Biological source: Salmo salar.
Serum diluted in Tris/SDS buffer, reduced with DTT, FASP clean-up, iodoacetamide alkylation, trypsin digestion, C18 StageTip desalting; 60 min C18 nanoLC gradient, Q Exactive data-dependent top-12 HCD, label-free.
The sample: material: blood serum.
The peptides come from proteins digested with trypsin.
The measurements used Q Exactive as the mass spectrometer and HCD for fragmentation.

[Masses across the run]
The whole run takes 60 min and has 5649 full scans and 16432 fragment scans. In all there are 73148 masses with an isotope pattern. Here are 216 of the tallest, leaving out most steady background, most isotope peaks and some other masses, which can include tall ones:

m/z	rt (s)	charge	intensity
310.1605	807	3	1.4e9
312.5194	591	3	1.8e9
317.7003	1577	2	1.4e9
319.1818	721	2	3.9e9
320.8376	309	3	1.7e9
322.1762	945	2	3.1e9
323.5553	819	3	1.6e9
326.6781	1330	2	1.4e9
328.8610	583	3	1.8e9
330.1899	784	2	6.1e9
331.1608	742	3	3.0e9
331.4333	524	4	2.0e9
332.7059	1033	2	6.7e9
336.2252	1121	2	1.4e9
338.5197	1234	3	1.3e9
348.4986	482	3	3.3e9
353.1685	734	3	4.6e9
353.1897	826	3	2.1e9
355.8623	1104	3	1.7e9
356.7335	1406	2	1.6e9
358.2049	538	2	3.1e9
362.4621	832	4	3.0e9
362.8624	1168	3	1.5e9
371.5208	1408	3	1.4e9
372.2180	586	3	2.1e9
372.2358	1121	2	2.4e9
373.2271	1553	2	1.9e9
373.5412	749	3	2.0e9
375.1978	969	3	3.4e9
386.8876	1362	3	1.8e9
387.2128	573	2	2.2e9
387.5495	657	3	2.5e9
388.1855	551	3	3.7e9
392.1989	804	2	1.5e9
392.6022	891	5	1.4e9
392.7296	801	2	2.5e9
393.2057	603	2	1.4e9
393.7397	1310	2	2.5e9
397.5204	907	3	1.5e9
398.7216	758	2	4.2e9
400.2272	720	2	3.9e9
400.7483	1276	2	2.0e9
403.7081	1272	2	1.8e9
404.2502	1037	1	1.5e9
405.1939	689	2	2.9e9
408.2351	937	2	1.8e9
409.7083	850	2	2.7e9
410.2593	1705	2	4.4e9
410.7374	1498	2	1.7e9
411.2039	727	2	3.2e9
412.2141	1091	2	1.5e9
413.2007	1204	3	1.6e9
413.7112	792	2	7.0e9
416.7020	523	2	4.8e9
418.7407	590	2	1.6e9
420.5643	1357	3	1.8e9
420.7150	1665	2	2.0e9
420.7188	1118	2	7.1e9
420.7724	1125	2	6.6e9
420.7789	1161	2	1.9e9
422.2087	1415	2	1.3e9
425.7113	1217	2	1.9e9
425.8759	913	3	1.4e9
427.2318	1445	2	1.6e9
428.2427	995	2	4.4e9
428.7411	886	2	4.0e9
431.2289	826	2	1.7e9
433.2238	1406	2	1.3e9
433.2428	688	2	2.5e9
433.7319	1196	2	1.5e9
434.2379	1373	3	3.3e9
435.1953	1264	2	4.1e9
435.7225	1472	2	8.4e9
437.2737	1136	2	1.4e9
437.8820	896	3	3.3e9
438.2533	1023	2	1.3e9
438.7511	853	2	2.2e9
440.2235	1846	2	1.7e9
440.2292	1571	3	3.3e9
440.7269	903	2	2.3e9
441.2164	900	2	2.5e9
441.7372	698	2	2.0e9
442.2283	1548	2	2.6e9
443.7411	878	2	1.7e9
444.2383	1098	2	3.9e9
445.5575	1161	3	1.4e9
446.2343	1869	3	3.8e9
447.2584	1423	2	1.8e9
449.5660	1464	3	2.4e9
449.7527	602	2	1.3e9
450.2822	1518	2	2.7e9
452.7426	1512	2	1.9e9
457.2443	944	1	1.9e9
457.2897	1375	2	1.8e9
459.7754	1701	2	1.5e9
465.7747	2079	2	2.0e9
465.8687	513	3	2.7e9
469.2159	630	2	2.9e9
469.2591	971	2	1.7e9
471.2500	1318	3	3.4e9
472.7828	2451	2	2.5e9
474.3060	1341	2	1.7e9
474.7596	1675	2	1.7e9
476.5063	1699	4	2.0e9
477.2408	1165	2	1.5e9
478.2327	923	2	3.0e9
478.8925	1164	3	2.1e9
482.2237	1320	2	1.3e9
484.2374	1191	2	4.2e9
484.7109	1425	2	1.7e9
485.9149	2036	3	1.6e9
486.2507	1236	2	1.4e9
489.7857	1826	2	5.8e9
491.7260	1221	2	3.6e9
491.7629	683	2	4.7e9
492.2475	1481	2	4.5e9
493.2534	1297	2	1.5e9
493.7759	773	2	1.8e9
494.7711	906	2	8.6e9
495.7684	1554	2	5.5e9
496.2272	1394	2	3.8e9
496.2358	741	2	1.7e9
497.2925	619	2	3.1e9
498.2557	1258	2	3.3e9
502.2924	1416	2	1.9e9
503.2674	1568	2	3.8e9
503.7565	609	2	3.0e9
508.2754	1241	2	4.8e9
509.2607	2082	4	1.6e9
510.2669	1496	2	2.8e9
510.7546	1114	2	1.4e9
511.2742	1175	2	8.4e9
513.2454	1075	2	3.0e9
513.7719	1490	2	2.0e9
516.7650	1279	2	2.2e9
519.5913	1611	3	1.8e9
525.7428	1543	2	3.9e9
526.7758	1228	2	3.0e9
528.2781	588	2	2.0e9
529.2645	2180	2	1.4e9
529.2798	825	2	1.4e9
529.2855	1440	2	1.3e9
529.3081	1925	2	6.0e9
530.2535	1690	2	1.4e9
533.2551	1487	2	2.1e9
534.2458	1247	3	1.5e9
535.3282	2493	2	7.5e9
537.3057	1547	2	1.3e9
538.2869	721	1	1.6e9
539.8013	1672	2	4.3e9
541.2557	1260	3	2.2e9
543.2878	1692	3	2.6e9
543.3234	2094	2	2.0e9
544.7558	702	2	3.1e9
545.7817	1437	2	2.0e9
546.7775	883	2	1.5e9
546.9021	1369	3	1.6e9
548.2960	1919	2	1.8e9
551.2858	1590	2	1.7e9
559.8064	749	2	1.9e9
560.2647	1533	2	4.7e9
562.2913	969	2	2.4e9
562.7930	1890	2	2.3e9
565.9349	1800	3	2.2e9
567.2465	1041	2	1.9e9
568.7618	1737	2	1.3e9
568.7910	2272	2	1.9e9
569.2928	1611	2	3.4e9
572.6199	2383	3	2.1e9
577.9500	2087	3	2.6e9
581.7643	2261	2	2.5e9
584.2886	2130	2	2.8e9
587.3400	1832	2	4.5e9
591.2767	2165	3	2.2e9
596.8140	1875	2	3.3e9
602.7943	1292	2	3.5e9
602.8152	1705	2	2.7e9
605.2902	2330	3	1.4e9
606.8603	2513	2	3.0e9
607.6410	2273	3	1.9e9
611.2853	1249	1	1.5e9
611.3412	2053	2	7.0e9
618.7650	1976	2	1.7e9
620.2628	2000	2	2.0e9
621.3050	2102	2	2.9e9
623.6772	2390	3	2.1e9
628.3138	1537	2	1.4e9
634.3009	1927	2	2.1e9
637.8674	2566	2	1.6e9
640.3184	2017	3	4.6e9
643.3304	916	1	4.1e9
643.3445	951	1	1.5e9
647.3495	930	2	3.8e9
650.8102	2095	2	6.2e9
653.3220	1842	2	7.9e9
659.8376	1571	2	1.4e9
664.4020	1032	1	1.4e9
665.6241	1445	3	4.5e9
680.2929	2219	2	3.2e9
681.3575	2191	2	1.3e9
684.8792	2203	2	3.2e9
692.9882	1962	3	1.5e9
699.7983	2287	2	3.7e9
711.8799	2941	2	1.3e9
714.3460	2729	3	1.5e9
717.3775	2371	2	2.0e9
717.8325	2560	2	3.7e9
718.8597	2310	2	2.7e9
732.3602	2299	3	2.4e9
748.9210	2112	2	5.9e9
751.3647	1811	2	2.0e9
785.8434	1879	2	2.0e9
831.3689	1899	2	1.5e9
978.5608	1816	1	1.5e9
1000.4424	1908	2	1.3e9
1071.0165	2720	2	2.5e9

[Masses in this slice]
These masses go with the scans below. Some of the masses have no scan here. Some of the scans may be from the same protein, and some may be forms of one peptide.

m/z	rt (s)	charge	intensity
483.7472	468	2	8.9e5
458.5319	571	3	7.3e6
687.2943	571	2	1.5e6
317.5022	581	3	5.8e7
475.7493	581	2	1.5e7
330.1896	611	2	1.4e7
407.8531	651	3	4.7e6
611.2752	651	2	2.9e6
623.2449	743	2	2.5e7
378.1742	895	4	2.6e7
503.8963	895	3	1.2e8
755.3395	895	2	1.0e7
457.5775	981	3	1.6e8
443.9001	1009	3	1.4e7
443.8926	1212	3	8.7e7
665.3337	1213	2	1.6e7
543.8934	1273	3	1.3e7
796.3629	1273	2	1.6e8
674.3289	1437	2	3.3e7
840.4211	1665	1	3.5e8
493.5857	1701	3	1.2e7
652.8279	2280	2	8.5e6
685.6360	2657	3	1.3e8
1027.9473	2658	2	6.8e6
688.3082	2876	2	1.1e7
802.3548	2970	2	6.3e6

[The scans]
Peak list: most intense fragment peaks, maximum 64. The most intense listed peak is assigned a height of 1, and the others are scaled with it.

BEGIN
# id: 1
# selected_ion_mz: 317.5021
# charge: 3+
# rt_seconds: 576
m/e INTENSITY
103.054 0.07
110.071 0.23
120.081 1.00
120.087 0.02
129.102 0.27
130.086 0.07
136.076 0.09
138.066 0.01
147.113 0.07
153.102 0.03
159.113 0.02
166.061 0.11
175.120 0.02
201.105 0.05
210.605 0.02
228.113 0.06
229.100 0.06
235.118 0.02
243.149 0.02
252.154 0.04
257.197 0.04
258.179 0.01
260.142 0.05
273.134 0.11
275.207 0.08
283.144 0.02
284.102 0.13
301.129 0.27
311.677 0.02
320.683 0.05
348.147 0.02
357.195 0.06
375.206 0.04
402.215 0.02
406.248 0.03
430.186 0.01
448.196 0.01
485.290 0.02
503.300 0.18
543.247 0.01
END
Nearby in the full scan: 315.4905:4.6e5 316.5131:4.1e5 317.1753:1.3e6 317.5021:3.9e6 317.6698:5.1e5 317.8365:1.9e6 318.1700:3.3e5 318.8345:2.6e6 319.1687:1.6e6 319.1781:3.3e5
Best candidate: FYHPMKK
Confidence: confident, 99%
Lower-ranked matches: none found
From: Complement C3 isoform X1 (LOC106564830, A0A1S3L7F1)
Peak labels: y1 at 147.113, y2 at 275.207, y3 at 406.248, y4 at 503.300, y4^2 at 252.154, y5^2 at 320.683, y6^2 at 402.215, b3 at 448.196, y1-18 at 129.102, y1-17 at 130.086, y2-18 at 257.197, y2-17 at 258.179, y4-18 at 485.290, b3-18 at 430.186, a2 at 283.144, internal-PM-28 at 201.105, internal-PM at 229.100, internal-HP at 235.118, internal-MK at 260.142, internal-YH-28 at 273.134, internal-YH at 301.129, internal-PMK at 357.195, Imm-H at 110.071, Imm-F at 120.081, Imm-Y at 136.076

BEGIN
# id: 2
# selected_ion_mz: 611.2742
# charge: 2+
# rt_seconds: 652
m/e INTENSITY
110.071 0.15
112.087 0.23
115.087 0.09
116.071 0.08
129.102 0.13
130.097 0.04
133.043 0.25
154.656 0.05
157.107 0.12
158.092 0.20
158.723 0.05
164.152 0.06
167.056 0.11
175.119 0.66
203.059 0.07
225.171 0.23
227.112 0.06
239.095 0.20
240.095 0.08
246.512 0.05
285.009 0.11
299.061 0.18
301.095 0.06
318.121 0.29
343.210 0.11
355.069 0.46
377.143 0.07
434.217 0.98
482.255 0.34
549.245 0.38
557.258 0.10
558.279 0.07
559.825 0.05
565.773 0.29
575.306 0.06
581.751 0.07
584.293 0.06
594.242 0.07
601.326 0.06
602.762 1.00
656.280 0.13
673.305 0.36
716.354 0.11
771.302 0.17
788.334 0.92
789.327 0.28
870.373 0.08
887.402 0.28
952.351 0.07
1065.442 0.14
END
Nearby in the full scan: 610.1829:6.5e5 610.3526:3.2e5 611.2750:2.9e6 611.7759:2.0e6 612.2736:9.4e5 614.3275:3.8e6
Best candidate: RLC(cam)QDDVC(cam)R
Confidence: confident, 99%
Lower-ranked matches: none found
From: Complement C3 isoform X1 (LOC106564830, A0A1S3L7F1)
Peak labels: y1 at 175.119, y3 at 434.217, y4 at 549.245, y7 at 952.351, y8 at 1065.442, b4 at 558.279, b5 at 673.305, b6 at 788.334, b7 at 887.402, y1-18 at 157.107, y1-17 at 158.092, y2-17 at 318.121, b5-17 at 656.280, b6-17 at 771.302, b7-17 at 870.373, parent-17^2 at 602.762, Imm-R-17 at 112.087, Imm-C(cam) at 133.043

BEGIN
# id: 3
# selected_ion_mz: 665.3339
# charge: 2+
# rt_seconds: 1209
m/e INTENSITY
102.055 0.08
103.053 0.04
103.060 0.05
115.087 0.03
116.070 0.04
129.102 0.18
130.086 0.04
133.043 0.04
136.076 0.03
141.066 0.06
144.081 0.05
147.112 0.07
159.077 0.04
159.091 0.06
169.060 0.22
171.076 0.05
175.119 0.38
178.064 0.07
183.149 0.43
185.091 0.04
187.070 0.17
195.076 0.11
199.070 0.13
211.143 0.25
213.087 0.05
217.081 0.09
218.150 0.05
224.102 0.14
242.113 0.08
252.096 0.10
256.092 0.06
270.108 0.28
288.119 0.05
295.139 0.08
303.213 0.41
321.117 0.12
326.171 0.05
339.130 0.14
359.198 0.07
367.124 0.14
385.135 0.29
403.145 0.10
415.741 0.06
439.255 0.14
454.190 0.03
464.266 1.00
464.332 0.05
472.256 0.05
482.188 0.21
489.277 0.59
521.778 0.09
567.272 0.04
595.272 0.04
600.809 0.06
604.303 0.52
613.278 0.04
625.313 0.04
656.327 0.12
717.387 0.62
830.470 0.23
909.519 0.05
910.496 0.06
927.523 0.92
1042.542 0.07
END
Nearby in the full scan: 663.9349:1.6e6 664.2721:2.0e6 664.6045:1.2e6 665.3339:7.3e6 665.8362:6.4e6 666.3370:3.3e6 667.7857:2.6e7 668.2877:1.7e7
Best candidate: EGTDPLLDGEKR
Confidence: confident, 99%
Lower-ranked matches: none found
From: Complement C3 isoform X1 (LOC106564830, A0A1S3L7F1)
Peak labels: y1 at 175.119, y2 at 303.213, y4 at 489.277, y5 at 604.303, y6 at 717.387, y6^2 at 359.198, y7 at 830.470, y7^2 at 415.741, y8 at 927.523, y8^2 at 464.266, y9 at 1042.542, y9^2 at 521.778, y11^2 at 600.809, b2 at 187.070, b3 at 288.119, b4 at 403.145, b6 at 613.278, y4-17 at 472.256, y8-18 at 909.519, y8-17 at 910.496, b2-18 at 169.060, b3-18 at 270.108, b4-18 at 385.135, b5-18 at 482.188, b6-18 at 595.272, a1 at 102.055, a2 at 159.077, parent-18^2 at 656.327, internal-PL-28 at 183.149, internal-DP-28 at 185.091, internal-TD-18 at 199.070, internal-PL at 211.143, internal-DP at 213.087, internal-TD at 217.081, internal-DPL at 326.171, internal-DPLL at 439.255, internal-PLLDGE at 625.313

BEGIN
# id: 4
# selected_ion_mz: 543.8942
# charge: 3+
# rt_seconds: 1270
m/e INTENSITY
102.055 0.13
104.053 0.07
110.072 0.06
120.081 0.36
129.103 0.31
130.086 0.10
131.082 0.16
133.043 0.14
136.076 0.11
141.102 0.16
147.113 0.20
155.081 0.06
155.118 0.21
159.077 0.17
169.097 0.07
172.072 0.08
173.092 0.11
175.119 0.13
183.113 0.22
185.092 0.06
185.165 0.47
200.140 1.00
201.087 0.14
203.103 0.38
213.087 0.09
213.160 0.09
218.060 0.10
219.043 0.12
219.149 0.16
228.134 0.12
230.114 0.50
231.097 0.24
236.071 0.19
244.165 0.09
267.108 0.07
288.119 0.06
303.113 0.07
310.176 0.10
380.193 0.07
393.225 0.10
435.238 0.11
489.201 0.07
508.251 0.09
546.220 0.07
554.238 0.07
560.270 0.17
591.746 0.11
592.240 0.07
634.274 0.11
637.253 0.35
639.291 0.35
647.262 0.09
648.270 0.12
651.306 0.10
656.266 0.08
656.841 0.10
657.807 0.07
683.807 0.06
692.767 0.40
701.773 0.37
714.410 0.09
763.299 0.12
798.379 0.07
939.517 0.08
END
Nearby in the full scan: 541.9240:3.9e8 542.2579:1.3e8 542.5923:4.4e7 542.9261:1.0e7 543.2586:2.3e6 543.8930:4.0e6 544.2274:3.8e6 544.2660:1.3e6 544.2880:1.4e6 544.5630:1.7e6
Best candidate: NIEGQKENAC(cam)LVC(cam)G with a calcium ion in place of two protons (+37.947 Da); the site is not settled
Confidence: possible, 40%
Lower-ranked matches: none found
From: Uncharacterized protein si:ch1073-126c3.2 (si:ch1073-126c3.2, A0A1S3SDM0), if the peptide is right
Peak labels: y2 at 236.071, y11^2 at 637.253, y12^2 at 701.773, b2 at 228.134, b11^2 at 648.270, y2-18 at 218.060, y12-18^2 at 692.767, a2 at 200.140, Imm-E at 102.055, Imm-C(cam) at 133.043

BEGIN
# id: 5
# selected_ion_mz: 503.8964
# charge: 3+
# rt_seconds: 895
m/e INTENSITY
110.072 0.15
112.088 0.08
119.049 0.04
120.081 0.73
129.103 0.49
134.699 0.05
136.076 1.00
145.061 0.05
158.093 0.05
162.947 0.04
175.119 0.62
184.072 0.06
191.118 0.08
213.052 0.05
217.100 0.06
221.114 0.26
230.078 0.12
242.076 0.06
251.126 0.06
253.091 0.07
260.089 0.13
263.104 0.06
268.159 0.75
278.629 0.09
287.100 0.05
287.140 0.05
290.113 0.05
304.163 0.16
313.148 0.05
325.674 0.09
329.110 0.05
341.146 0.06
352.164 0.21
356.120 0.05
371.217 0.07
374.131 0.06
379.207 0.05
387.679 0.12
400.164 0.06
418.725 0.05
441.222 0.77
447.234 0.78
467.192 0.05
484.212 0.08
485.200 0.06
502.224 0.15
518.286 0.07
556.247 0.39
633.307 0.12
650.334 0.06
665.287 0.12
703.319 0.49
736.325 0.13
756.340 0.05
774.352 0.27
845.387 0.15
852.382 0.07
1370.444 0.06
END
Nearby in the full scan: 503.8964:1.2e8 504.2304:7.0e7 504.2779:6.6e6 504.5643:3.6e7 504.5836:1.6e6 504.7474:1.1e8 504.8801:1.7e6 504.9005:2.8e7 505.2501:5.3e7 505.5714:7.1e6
Best candidate: KNDGSYAAFDHER
Confidence: confident, 99%
Lower-ranked matches: none found
From: Complement C3 isoform X1 (LOC106564830, A0A1S3L7F1)
Peak labels: y1 at 175.119, y2 at 304.163, y3 at 441.222, y3^2 at 221.114, y4 at 556.247, y4^2 at 278.629, y5 at 703.319, y5^2 at 352.164, y6 at 774.352, y6^2 at 387.679, y7 at 845.387, b5 at 502.224, b6 at 665.287, b7 at 736.325, y1-17 at 158.093, y2-17 at 287.140, y6-18 at 756.340, b3-17 at 341.146, b5-18 at 484.212, b5-17 at 485.200, internal-GS at 145.061, internal-ND at 230.078, internal-DGS-18 at 242.076, internal-DH at 253.091, internal-DGS at 260.089, internal-FD at 263.104, internal-NDG at 287.100, internal-NDGS at 374.131, internal-FDH at 400.164, Imm-H at 110.072, Imm-R-17 at 112.088, Imm-F at 120.081, Imm-Y at 136.076

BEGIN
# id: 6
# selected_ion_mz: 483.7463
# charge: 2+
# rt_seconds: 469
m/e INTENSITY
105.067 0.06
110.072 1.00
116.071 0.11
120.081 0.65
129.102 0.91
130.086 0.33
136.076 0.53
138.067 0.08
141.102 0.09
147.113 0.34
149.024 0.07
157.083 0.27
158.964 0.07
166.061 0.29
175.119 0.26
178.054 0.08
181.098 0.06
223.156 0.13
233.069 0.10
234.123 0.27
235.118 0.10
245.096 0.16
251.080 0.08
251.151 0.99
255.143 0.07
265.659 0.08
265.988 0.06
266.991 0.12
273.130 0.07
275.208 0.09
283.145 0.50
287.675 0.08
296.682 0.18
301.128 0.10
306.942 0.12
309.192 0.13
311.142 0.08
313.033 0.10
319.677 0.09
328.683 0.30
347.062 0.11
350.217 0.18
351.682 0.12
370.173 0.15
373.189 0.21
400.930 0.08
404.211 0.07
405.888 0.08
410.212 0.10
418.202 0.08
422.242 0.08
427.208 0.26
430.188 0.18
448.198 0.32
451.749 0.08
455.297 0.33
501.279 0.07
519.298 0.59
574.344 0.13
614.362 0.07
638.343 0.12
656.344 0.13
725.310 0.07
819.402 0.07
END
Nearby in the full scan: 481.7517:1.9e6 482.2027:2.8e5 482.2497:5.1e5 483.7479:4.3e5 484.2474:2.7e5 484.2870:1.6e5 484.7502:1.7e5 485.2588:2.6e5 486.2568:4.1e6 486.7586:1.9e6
Against scan 1, this peptide measures about 15.99 Da heavier. The peaks in common include that scan's b3, y1 and y2. Moved by the same mass, divided by the ion's charge: that scan's y3 to 422.242, y4 to 519.298, y5^2 to 328.683, y6^2 to 410.212.
Best candidate: FYHPM(ox)KK
Confidence: confident, 99%
Lower-ranked matches: none found
From: Complement C3 isoform X1 (LOC106564830, A0A1S3L7F1)
Peak labels: y1 at 147.113, y2 at 275.208, y3 at 422.242, y4 at 519.298, y5 at 656.344, y5^2 at 328.683, y6^2 at 410.212, b2 at 311.142, b3 at 448.198, b4^2 at 273.130, y1-18 at 129.102, y1-17 at 130.086, y4-64 at 455.297, y5-64^2 at 296.682, b3-18 at 430.188, a2 at 283.145, parent-64^2 at 451.749, internal-HP at 235.118, internal-PM(ox) at 245.096, internal-YH at 301.128, internal-PM(ox)K at 373.189, Imm-H at 110.072, Imm-F at 120.081, Imm-Y at 136.076

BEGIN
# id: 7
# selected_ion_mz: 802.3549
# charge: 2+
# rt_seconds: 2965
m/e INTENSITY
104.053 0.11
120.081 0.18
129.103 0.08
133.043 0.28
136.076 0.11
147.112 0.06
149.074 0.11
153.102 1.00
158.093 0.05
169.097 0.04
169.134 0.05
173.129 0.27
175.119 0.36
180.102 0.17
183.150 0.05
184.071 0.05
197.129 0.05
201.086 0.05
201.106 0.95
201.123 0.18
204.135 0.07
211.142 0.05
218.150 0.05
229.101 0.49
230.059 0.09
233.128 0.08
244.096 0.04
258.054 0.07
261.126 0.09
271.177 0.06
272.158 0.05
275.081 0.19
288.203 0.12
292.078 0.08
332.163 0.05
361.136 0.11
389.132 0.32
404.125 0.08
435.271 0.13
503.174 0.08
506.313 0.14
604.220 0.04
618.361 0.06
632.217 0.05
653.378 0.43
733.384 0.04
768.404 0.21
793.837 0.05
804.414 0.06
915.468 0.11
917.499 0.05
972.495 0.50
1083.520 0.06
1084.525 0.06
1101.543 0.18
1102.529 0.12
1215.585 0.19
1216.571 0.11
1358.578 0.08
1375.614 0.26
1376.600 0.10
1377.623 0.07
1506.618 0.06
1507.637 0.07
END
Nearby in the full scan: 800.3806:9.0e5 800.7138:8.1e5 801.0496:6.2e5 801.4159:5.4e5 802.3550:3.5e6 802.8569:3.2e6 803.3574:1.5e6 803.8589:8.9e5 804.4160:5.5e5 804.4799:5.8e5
Best candidate: PMC(cam)NEGFDFAFLR
Confidence: confident, 99%
Lower-ranked matches: none found
From: Uncharacterized protein si:ch1073-126c3.2 (si:ch1073-126c3.2, A0A1S3SDM0)
Peak labels: y1 at 175.119, y2 at 288.203, y3 at 435.271, y4 at 506.313, y5 at 653.378, y6 at 768.404, y7 at 915.468, y8 at 972.495, y9 at 1101.543, y10 at 1215.585, y11 at 1375.614, b2 at 229.101, b3 at 389.132, b4 at 503.174, b5 at 632.217, y1-17 at 158.093, y2-17 at 271.177, y9-18 at 1083.520, y11-17 at 1358.578, a2 at 201.106, a3 at 361.136, a5 at 604.220, parent-17^2 at 793.837, internal-C(cam)N at 275.081, internal-MC(cam) at 292.078, internal-C(cam)NE at 404.125, Imm-M at 104.053, Imm-F at 120.081, Imm-C(cam) at 133.043, y9-18 M+1 at 1084.525

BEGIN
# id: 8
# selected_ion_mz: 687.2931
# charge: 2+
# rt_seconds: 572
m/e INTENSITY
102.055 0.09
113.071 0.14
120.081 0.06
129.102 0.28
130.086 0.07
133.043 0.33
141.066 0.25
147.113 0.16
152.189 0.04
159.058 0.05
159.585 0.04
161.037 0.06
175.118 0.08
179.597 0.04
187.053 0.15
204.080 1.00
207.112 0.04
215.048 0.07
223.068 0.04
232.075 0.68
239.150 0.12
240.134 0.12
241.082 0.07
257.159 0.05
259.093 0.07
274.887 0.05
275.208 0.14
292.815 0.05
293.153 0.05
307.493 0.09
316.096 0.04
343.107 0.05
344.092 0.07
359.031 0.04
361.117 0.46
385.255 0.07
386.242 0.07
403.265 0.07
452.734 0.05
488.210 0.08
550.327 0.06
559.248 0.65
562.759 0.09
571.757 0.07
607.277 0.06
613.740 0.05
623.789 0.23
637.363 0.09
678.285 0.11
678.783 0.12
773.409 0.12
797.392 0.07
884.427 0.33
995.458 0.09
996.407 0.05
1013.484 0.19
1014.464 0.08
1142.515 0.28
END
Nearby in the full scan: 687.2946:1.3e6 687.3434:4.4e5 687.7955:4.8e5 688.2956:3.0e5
Best candidate: C(cam)AEESC(cam)SFQKK
Confidence: confident, 99%
Lower-ranked matches: none found
From: Complement C3 isoform X1 (LOC106564830, A0A1S3L7F1)
Peak labels: y1 at 147.113, y2 at 275.208, y3 at 403.265, y4 at 550.327, y5 at 637.363, y6 at 797.392, y7 at 884.427, y8 at 1013.484, y9 at 1142.515, y9^2 at 571.757, y10^2 at 607.277, b2 at 232.075, b3 at 361.117, y1-18 at 129.102, y1-17 at 130.086, y3-18 at 385.255, y3-17 at 386.242, y8-18 at 995.458, y9-18^2 at 562.759, b3-18 at 343.107, a1 at 133.043, a2 at 204.080, parent-18^2 at 678.285, parent-17^2 at 678.783, internal-EE-18 at 241.082, internal-QK at 257.159, internal-EE at 259.093, Imm-E at 102.055, Imm-F at 120.081

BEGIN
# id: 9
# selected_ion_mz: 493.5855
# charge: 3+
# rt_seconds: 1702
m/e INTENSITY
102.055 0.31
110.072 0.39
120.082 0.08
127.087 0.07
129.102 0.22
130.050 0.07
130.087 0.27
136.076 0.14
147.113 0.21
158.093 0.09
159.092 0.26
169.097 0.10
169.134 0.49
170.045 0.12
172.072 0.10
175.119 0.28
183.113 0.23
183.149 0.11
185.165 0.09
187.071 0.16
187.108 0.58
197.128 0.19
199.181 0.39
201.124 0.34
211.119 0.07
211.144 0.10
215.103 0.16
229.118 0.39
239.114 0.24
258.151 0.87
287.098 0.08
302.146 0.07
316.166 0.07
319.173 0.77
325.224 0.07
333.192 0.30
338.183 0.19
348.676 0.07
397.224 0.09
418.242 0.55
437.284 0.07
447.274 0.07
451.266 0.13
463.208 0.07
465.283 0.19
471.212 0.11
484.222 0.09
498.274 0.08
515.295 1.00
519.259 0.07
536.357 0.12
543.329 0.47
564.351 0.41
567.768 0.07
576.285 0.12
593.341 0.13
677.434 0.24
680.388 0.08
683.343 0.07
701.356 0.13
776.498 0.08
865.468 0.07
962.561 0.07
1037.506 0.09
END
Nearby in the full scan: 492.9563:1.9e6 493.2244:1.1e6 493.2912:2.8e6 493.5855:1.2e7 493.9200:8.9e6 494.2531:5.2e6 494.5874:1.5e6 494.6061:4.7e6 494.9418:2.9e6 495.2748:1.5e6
Best candidate: IDVNGDNAHPLWK
Confidence: confident, 99%
Lower-ranked matches: none found
From: phospholipid-hydroperoxide glutathione peroxidase (gpx4a, A0A1S3MM00)
Peak labels: y1 at 147.113, y2 at 333.192, y4 at 543.329, y5 at 680.388, y7 at 865.468, y9^2 at 519.259, y10^2 at 576.285, b2 at 229.118, y1-18 at 129.102, y1-17 at 130.087, y2-17 at 316.166, y10-17^2 at 567.768, a2 at 201.124, internal-NGD at 287.098, internal-PLW at 397.224, Imm-H at 110.072, Imm-W at 159.092
Apparently also in the isolation window: LITHVLVGEPVGSR/3 at m/z 492.96, with y1 at 175.119, y3 at 319.173, y4 at 418.242, b4 at 465.283, y5 at 515.295, b5 at 564.351, b6 at 677.434, y7 at 701.356, b7 at 776.498, b9 at 962.561

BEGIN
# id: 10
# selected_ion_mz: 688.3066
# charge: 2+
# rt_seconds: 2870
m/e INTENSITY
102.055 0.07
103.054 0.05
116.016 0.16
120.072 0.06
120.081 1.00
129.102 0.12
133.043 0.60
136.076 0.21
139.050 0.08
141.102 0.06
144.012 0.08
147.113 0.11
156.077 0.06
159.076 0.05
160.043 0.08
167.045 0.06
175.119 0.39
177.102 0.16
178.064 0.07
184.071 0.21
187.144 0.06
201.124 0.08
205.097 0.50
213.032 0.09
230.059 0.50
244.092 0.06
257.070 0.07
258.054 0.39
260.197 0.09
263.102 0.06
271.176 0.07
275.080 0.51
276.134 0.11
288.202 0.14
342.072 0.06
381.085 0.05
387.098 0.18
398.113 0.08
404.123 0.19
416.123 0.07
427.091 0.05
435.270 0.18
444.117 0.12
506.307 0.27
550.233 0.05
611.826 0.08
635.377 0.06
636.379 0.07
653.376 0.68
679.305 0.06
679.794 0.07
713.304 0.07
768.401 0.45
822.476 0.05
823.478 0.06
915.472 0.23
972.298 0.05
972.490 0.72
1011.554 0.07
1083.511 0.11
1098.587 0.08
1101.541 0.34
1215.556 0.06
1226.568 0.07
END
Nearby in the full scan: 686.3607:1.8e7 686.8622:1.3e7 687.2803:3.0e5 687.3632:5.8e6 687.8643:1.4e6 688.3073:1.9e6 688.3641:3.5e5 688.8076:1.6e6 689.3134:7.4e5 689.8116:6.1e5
Relative to scan 7, this peptide measures about 228.10 Da lighter. The peaks in common include that scan's y2, y3, y4, y5, y6, y7, y8 and y9. Moved by the same mass: scan 7's b4 to 275.080 (b2 here), b5 to 404.123 (b3 here).
Best candidate: C(cam)NEGFDFAFLR
Confidence: confident, 99%
Lower-ranked matches: none found
From: Uncharacterized protein si:ch1073-126c3.2 (si:ch1073-126c3.2, A0A1S3SDM0)
Peak labels: y1 at 175.119, y2 at 288.202, y3 at 435.270, y4 at 506.307, y5 at 653.376, y6 at 768.401, y7 at 915.472, y8 at 972.490, y9 at 1101.541, b2 at 275.080, b3 at 404.123, y2-17 at 271.176, b2-18 at 257.070, b2-17 at 258.054, b3-17 at 387.098, b4-17 at 444.117, a1 at 133.043, parent-18^2 at 679.305, parent-17^2 at 679.794, internal-GF-28 at 177.102, internal-GF at 205.097, internal-NE at 244.092, internal-FD at 263.102, Imm-E at 102.055, Imm-F at 120.081

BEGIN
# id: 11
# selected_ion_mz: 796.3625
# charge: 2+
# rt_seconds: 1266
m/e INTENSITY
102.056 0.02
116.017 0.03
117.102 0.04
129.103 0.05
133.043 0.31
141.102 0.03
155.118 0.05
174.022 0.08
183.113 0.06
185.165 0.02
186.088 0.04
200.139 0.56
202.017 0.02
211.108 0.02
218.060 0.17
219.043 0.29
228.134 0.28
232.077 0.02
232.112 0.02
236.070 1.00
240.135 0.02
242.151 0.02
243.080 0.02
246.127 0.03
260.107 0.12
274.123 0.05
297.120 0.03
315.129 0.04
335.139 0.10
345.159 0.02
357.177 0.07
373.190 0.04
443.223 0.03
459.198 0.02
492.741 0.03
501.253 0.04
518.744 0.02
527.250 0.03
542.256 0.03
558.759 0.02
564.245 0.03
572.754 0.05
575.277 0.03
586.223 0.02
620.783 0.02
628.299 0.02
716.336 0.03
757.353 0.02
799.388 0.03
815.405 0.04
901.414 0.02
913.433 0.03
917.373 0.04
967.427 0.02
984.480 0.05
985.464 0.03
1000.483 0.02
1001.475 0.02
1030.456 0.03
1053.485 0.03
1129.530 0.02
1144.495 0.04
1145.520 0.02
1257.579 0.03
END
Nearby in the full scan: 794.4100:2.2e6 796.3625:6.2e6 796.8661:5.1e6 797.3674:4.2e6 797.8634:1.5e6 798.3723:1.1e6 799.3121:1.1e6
Best candidate: NIEGQKENAC(cam)LVC(cam)G
Confidence: confident, 99%
Lower-ranked matches: none found
From: Uncharacterized protein si:ch1073-126c3.2 (si:ch1073-126c3.2, A0A1S3SDM0)
Peak labels: y2 at 236.070, y3 at 335.139, b2 at 228.134, b3 at 357.177, b5 at 542.256, b7 at 799.388, b8 at 913.433, b9 at 984.480, b9^2 at 492.741, b10 at 1144.495, b10^2 at 572.754, b11 at 1257.579, y2-18 at 218.060, b2-17 at 211.108, b10-17^2 at 564.245, b11-17^2 at 620.783, a2 at 200.139, internal-GQ at 186.088, internal-AC(cam) at 232.077, internal-VC(cam)-28 at 232.112, internal-C(cam)L-28 at 246.127, internal-VC(cam) at 260.107, internal-C(cam)L at 274.123, internal-EGQ-18 at 297.120, internal-EGQ at 315.129, internal-AC(cam)L at 345.159, internal-C(cam)LV at 373.190, internal-EGQK at 443.223, internal-NAC(cam)L at 459.198, Imm-E at 102.056, Imm-C(cam) at 133.043

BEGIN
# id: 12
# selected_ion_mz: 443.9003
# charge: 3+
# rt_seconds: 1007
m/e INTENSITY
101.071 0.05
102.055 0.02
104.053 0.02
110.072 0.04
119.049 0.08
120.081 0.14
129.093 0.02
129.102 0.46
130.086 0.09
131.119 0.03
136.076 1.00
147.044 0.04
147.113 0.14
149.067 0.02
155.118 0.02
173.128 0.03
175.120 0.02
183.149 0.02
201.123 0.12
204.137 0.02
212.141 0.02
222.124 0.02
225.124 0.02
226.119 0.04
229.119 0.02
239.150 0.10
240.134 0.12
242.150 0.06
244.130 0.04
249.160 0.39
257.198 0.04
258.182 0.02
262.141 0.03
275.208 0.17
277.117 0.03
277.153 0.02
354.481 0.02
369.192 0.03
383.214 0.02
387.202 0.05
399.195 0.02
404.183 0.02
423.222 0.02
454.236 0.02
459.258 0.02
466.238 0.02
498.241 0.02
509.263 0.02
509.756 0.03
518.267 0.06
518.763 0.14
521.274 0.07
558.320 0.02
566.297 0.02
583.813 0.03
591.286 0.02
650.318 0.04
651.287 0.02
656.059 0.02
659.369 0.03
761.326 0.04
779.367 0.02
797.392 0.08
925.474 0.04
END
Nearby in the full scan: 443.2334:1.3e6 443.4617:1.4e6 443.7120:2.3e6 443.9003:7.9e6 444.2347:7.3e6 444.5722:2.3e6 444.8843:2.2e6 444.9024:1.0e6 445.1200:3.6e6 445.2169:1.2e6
Best candidate: YIQKFEMDKK
Confidence: confident, 99%
Lower-ranked matches: none found
From: Complement C3 isoform X1 (LOC106564830, A0A1S3L7F1)
Peak labels: y1 at 147.113, y2 at 275.208, y4 at 521.274, y5 at 650.318, y6 at 797.392, y6^2 at 399.195, y7 at 925.474, y9^2 at 583.813, b2 at 277.153, y1-18 at 129.102, y1-17 at 130.086, y2-18 at 257.198, y2-17 at 258.182, y6-18 at 779.367, y7-18^2 at 454.236, y8-18^2 at 518.267, y8-17^2 at 518.763, b3-18 at 387.202, a2 at 249.160, internal-IQ at 242.150, internal-DK at 244.130, internal-FE at 277.117, Imm-Q at 101.071, Imm-E at 102.055, Imm-M at 104.053, Imm-F at 120.081, Imm-Y at 136.076

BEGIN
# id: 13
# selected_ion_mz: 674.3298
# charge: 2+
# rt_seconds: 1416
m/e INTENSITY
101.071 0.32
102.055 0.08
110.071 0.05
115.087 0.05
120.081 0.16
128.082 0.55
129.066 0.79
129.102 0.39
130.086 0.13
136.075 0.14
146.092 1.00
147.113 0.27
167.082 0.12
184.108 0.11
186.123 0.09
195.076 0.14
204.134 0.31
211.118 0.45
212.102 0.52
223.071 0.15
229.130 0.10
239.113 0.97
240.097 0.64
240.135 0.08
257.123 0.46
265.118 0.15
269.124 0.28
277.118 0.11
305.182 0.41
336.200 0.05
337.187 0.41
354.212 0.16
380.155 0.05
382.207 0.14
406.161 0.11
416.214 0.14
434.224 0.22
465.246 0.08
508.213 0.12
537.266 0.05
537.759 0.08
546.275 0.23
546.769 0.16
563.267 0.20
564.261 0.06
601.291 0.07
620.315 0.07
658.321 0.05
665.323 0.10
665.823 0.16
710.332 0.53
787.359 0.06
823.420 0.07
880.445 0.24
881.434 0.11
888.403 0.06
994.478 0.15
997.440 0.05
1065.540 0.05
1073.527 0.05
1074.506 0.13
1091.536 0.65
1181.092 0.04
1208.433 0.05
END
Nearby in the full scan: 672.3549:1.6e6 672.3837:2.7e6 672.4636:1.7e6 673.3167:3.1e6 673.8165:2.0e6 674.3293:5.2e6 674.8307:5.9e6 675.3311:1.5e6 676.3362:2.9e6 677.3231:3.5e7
Best candidate: QQPNGIFEETGK
Confidence: confident, 99%
Lower-ranked matches: none found
From: Complement C3 isoform X1 (LOC106564830, A0A1S3L7F1)
Peak labels: y1 at 147.113, y2 at 204.134, y3 at 305.182, y4 at 434.224, y5 at 563.267, y6 at 710.332, y7 at 823.420, y8 at 880.445, y9 at 994.478, y10 at 1091.536, y10^2 at 546.275, b2 at 257.123, y1-18 at 129.102, y1-17 at 130.086, y2-18 at 186.123, y4-18 at 416.214, y10-18 at 1073.527, y10-17 at 1074.506, y10-18^2 at 537.266, y10-17^2 at 537.759, y11-18^2 at 601.291, b2-18 at 239.113, b2-17 at 240.097, b5-17 at 508.213, b6-18 at 620.315, a1 at 101.071, a2 at 229.130, parent-18^2 at 665.323, parent-17^2 at 665.823, internal-PN-28 at 184.108, internal-PN at 212.102, internal-PNG at 269.124, internal-FE at 277.118, internal-PNGI at 382.207, internal-FEE at 406.161, internal-PNGIFE at 658.321, Imm-E at 102.055, Imm-F at 120.081

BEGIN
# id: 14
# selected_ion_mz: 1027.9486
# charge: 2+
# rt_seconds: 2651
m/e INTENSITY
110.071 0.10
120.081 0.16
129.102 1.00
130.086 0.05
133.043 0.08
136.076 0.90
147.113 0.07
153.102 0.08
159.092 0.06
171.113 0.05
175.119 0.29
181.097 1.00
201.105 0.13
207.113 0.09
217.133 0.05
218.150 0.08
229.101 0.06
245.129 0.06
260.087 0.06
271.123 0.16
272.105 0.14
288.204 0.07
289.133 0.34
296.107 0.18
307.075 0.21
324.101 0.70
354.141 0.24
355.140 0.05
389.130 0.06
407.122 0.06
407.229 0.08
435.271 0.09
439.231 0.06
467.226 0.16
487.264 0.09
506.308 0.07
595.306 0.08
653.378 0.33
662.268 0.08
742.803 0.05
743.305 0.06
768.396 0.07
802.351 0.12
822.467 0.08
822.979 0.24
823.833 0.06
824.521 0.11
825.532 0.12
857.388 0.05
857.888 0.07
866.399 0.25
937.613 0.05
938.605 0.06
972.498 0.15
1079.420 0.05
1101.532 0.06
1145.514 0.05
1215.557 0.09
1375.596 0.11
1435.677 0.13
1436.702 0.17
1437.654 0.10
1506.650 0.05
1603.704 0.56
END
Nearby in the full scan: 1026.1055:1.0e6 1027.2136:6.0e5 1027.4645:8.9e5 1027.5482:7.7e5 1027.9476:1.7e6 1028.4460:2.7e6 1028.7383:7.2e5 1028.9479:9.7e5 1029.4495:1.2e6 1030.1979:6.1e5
Against scan 7, this peptide measures about 451.19 Da heavier. The peaks in common include that scan's y2, y3, y4, y5, y6, y8, y9 and y11.
Best candidate: YC(cam)KPMC(cam)NEGFDFAFLR
Confidence: confident, 99%
Lower-ranked matches: none found
From: Uncharacterized protein si:ch1073-126c3.2 (si:ch1073-126c3.2, A0A1S3SDM0)
Peak labels: y1 at 175.119, y2 at 288.204, y3 at 435.271, y4 at 506.308, y5 at 653.378, y6 at 768.396, y8 at 972.498, y9 at 1101.532, y10 at 1215.557, y11 at 1375.596, y12 at 1506.650, y13 at 1603.704, y13^2 at 802.351, y14^2 at 866.399, b2 at 324.101, y14-18^2 at 857.388, y14-17^2 at 857.888, b5-18 at 662.268, a2 at 296.107, internal-PM-28 at 201.105, internal-PM at 229.101, internal-C(cam)K at 289.133, internal-PMC(cam) at 389.130, Imm-F at 120.081, Imm-C(cam) at 133.043, Imm-Y at 136.076

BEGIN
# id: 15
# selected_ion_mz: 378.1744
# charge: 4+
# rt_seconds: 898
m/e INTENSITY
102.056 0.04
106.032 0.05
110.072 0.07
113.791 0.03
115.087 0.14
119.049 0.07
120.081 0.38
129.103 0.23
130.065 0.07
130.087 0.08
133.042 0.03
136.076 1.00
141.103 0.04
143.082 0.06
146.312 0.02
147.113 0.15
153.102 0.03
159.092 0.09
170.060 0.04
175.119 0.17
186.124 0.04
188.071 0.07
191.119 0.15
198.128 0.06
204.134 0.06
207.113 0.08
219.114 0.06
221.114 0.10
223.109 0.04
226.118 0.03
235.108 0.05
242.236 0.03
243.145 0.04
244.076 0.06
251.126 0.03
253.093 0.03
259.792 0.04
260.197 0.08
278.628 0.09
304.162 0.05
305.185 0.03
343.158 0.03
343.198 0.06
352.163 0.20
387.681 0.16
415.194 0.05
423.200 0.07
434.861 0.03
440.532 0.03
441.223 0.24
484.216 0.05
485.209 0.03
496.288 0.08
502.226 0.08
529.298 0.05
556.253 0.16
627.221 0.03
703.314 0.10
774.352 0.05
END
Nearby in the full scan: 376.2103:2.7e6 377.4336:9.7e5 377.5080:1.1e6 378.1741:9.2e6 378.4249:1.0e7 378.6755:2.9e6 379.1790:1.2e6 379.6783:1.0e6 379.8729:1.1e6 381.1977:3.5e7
The same neutral mass as scan 5, at another charge and at about the same time. Recurring here: scan 5's y3, y3^2, y4, y4^2, y5, y5^2, y6 and y6^2.
Best candidate: KNDGSYAAFDHER
Confidence: confident, 99%
Lower-ranked matches: none found
From: Complement C3 isoform X1 (LOC106564830, A0A1S3L7F1)
Peak labels: y1 at 175.119, y2 at 304.162, y3 at 441.223, y3^2 at 221.114, y4 at 556.253, y4^2 at 278.628, y5 at 703.314, y5^2 at 352.163, y5^3 at 235.108, y6 at 774.352, y6^2 at 387.681, y7^2 at 423.200, b2 at 243.145, b4 at 415.194, b5 at 502.226, y5-18^2 at 343.158, b2-17 at 226.118, b5-18 at 484.216, internal-AA-28 at 115.087, internal-AA at 143.082, internal-AF-28 at 191.119, internal-AF at 219.114, internal-DH at 253.093, Imm-E at 102.056, Imm-H at 110.072, Imm-F at 120.081, Imm-Y at 136.076

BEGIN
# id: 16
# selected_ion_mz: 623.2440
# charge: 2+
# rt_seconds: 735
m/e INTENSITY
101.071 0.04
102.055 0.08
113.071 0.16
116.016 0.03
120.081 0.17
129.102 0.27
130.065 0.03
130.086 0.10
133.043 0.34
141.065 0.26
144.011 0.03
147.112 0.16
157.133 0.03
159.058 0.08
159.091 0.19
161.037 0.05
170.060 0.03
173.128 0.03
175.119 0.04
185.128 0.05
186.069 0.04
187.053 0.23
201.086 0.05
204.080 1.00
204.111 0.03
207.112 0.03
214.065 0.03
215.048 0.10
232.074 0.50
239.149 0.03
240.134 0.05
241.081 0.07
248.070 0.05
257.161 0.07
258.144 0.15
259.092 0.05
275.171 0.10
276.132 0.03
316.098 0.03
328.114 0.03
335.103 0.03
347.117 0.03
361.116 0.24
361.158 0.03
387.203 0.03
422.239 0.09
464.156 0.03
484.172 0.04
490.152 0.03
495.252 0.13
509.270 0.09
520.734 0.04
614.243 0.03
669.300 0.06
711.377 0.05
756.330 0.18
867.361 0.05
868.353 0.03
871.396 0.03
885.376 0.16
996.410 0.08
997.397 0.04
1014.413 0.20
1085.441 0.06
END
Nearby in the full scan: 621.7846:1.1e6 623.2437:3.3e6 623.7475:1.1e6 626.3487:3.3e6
Against scan 8, this peptide measures about 128.10 Da lighter. Shared peaks include that scan's b2, b3 and y1. Shifted by that mass: scan 8's y3 to 275.171 (y2 here), y4 to 422.239 (y3 here), y5 to 509.270 (y4 here), y6 to 669.300 (y5 here), y7 to 756.330 (y6 here).
Best candidate: C(cam)AEESC(cam)SFQK
Confidence: confident, 99%
Lower-ranked matches: none found
From: Complement C3 isoform X1 (LOC106564830, A0A1S3L7F1)
Peak labels: y1 at 147.112, y2 at 275.171, y3 at 422.239, y4 at 509.270, y5 at 669.300, y6 at 756.330, y7 at 885.376, y8 at 1014.413, y9 at 1085.441, b2 at 232.074, b3 at 361.116, b4 at 490.152, y1-18 at 129.102, y1-17 at 130.086, y2-18 at 257.161, y2-17 at 258.144, y7-18 at 867.361, y7-17 at 868.353, y8-18 at 996.410, y8-17 at 997.397, b2-18 at 214.065, a1 at 133.043, a2 at 204.080, parent-18^2 at 614.243, internal-AE at 201.086, internal-EE-18 at 241.081, internal-SC(cam) at 248.070, internal-EE at 259.092, internal-FQ at 276.132, internal-SC(cam)S at 335.103, Imm-Q at 101.071, Imm-E at 102.055, Imm-F at 120.081

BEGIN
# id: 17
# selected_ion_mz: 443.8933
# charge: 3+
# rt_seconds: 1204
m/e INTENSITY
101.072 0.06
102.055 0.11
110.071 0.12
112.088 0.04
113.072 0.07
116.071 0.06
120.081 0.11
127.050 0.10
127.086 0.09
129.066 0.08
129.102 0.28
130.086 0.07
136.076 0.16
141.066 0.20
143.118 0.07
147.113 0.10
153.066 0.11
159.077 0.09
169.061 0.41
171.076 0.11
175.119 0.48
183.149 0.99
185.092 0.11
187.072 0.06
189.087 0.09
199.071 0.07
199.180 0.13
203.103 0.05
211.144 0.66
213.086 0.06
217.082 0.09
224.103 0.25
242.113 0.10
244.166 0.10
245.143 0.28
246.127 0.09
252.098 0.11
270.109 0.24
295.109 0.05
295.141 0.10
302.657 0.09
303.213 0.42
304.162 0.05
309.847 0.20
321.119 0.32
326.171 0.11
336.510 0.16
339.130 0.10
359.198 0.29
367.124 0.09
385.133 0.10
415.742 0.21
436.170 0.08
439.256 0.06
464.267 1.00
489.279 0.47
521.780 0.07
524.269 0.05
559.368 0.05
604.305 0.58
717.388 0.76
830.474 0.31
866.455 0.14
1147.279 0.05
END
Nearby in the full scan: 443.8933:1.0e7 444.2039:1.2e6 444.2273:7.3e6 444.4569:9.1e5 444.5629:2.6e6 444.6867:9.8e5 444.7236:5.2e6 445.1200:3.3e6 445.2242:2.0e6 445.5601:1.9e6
Same neutral mass as scan 3, in a different charge state and at about the same time. The peaks in common include that scan's y4, y5, y6, y6^2, y7, y7^2, y8^2 and y9^2.
Best candidate: EGTDPLLDGEKR
Confidence: confident, 99%
Lower-ranked matches: none found
From: Complement C3 isoform X1 (LOC106564830, A0A1S3L7F1)
Peak labels: y1 at 175.119, y2 at 303.213, y4 at 489.279, y4^2 at 245.143, y5 at 604.305, y5^2 at 302.657, y6 at 717.388, y6^2 at 359.198, y7 at 830.474, y7^2 at 415.742, y8^2 at 464.267, y9^2 at 521.780, b2 at 187.072, b2-18 at 169.061, b3-18 at 270.109, b4-18 at 385.133, a1 at 102.055, a2 at 159.077, internal-PL-28 at 183.149, internal-DP-28 at 185.092, internal-TD-28 at 189.087, internal-TD-18 at 199.071, internal-PL at 211.144, internal-DP at 213.086, internal-TD at 217.082, internal-DPL at 326.171, internal-DPLL at 439.256, Imm-R-17 at 112.088

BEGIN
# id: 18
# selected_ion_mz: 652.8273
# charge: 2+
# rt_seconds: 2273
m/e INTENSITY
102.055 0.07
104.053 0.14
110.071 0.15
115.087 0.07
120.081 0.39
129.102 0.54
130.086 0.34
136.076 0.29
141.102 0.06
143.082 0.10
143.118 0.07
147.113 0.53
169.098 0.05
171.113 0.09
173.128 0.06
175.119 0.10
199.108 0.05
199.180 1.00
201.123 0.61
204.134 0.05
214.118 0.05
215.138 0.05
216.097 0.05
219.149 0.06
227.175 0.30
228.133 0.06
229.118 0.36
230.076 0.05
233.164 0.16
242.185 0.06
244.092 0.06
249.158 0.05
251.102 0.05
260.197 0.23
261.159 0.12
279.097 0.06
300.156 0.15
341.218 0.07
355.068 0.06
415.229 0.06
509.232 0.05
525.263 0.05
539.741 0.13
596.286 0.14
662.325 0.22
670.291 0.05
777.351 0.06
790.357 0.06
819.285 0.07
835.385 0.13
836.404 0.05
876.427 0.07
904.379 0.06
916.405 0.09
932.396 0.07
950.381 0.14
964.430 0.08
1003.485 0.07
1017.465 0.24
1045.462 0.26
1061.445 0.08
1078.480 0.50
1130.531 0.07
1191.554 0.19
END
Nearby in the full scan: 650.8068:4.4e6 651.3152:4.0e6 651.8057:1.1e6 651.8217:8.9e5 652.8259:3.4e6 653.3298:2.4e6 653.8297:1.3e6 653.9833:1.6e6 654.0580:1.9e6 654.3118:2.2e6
Best candidate: ILNEFYNELK, carrying a sodium ion in place of a proton (+21.982 Da) at an undetermined site
Confidence: probable, 90%
Lower-ranked matches: none found
From: Uncharacterized protein si:ch1073-126c3.2 (si:ch1073-126c3.2, A0A1S3SDM0)
Peak labels: y1 at 147.113, y2 at 260.197, y4 at 525.263, y6 at 835.385, y7 at 964.430, y8 at 1078.480, y8^2 at 539.741, y9 at 1191.554, y9^2 at 596.286, b2 at 227.175, b3 at 341.218, b8 at 1045.462, y1-18 at 129.102, y1-17 at 130.086, y2-18 at 242.185, y8-17 at 1061.445, b7-18 at 876.427, a2 at 199.180, a8 at 1017.465, internal-NE-28 at 216.097, internal-LN at 228.133, internal-NE at 244.092, Imm-E at 102.055, Imm-F at 120.081, Imm-Y at 136.076

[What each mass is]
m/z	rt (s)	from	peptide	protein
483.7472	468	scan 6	FYHPM(ox)KK	Complement C3 isoform X1 (A0A1S3L7F1)
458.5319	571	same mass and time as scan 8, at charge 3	C(cam)AEESC(cam)SFQKK	Complement C3 isoform X1 (A0A1S3L7F1)
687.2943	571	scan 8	C(cam)AEESC(cam)SFQKK	Complement C3 isoform X1 (A0A1S3L7F1)
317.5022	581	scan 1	FYHPMKK	Complement C3 isoform X1 (A0A1S3L7F1)
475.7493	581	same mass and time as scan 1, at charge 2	FYHPMKK	Complement C3 isoform X1 (A0A1S3L7F1)
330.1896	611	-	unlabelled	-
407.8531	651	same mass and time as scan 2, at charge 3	RLC(cam)QDDVC(cam)R	Complement C3 isoform X1 (A0A1S3L7F1)
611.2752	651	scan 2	RLC(cam)QDDVC(cam)R	Complement C3 isoform X1 (A0A1S3L7F1)
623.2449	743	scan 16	C(cam)AEESC(cam)SFQK	Complement C3 isoform X1 (A0A1S3L7F1)
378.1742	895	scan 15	KNDGSYAAFDHER	Complement C3 isoform X1 (A0A1S3L7F1)
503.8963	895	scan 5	KNDGSYAAFDHER	Complement C3 isoform X1 (A0A1S3L7F1)
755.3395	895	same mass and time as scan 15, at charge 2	KNDGSYAAFDHER	Complement C3 isoform X1 (A0A1S3L7F1)
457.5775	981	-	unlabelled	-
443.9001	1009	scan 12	YIQKFEMDKK	Complement C3 isoform X1 (A0A1S3L7F1)
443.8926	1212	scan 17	EGTDPLLDGEKR	Complement C3 isoform X1 (A0A1S3L7F1)
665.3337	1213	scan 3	EGTDPLLDGEKR	Complement C3 isoform X1 (A0A1S3L7F1)
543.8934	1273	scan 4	NIEGQKENAC(cam)LVC(cam)G with a calcium ion in place of two protons (+37.947 Da); the site is not settled (only a guess)	Uncharacterized protein si:ch1073-126c3.2 (A0A1S3SDM0), if the peptide is right
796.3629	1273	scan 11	NIEGQKENAC(cam)LVC(cam)G	Uncharacterized protein si:ch1073-126c3.2 (A0A1S3SDM0)
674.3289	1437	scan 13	QQPNGIFEETGK	Complement C3 isoform X1 (A0A1S3L7F1)
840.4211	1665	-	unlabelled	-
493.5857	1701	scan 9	IDVNGDNAHPLWK	gpx4a
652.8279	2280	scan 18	ILNEFYNELK with a sodium ion in place of a proton (+21.982 Da); the site is not settled	Uncharacterized protein si:ch1073-126c3.2 (A0A1S3SDM0)
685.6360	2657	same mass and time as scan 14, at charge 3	YC(cam)KPMC(cam)NEGFDFAFLR	Uncharacterized protein si:ch1073-126c3.2 (A0A1S3SDM0)
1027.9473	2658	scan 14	YC(cam)KPMC(cam)NEGFDFAFLR	Uncharacterized protein si:ch1073-126c3.2 (A0A1S3SDM0)
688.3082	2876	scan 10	C(cam)NEGFDFAFLR	Uncharacterized protein si:ch1073-126c3.2 (A0A1S3SDM0)
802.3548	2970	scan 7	PMC(cam)NEGFDFAFLR	Uncharacterized protein si:ch1073-126c3.2 (A0A1S3SDM0)

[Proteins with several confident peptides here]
- Scans 1, 2, 3, 5, 6, 8, 12, 13, 15, 16 and 17: 8 peptides of Complement C3 isoform X1 (LOC106564830, A0A1S3L7F1). These scans cover residues 1051-1063, 1102-1113, 1416-1425, 1480-1486, 1492-1511 and 1559-1570 of its 1652 residues.
- Scans 7, 10, 11, 14 and 18: 5 peptides of Uncharacterized protein si:ch1073-126c3.2 (si:ch1073-126c3.2, A0A1S3SDM0). These scans cover residues 119-134 and 197-220 of its 220 residues. Scan 4 may belong here too.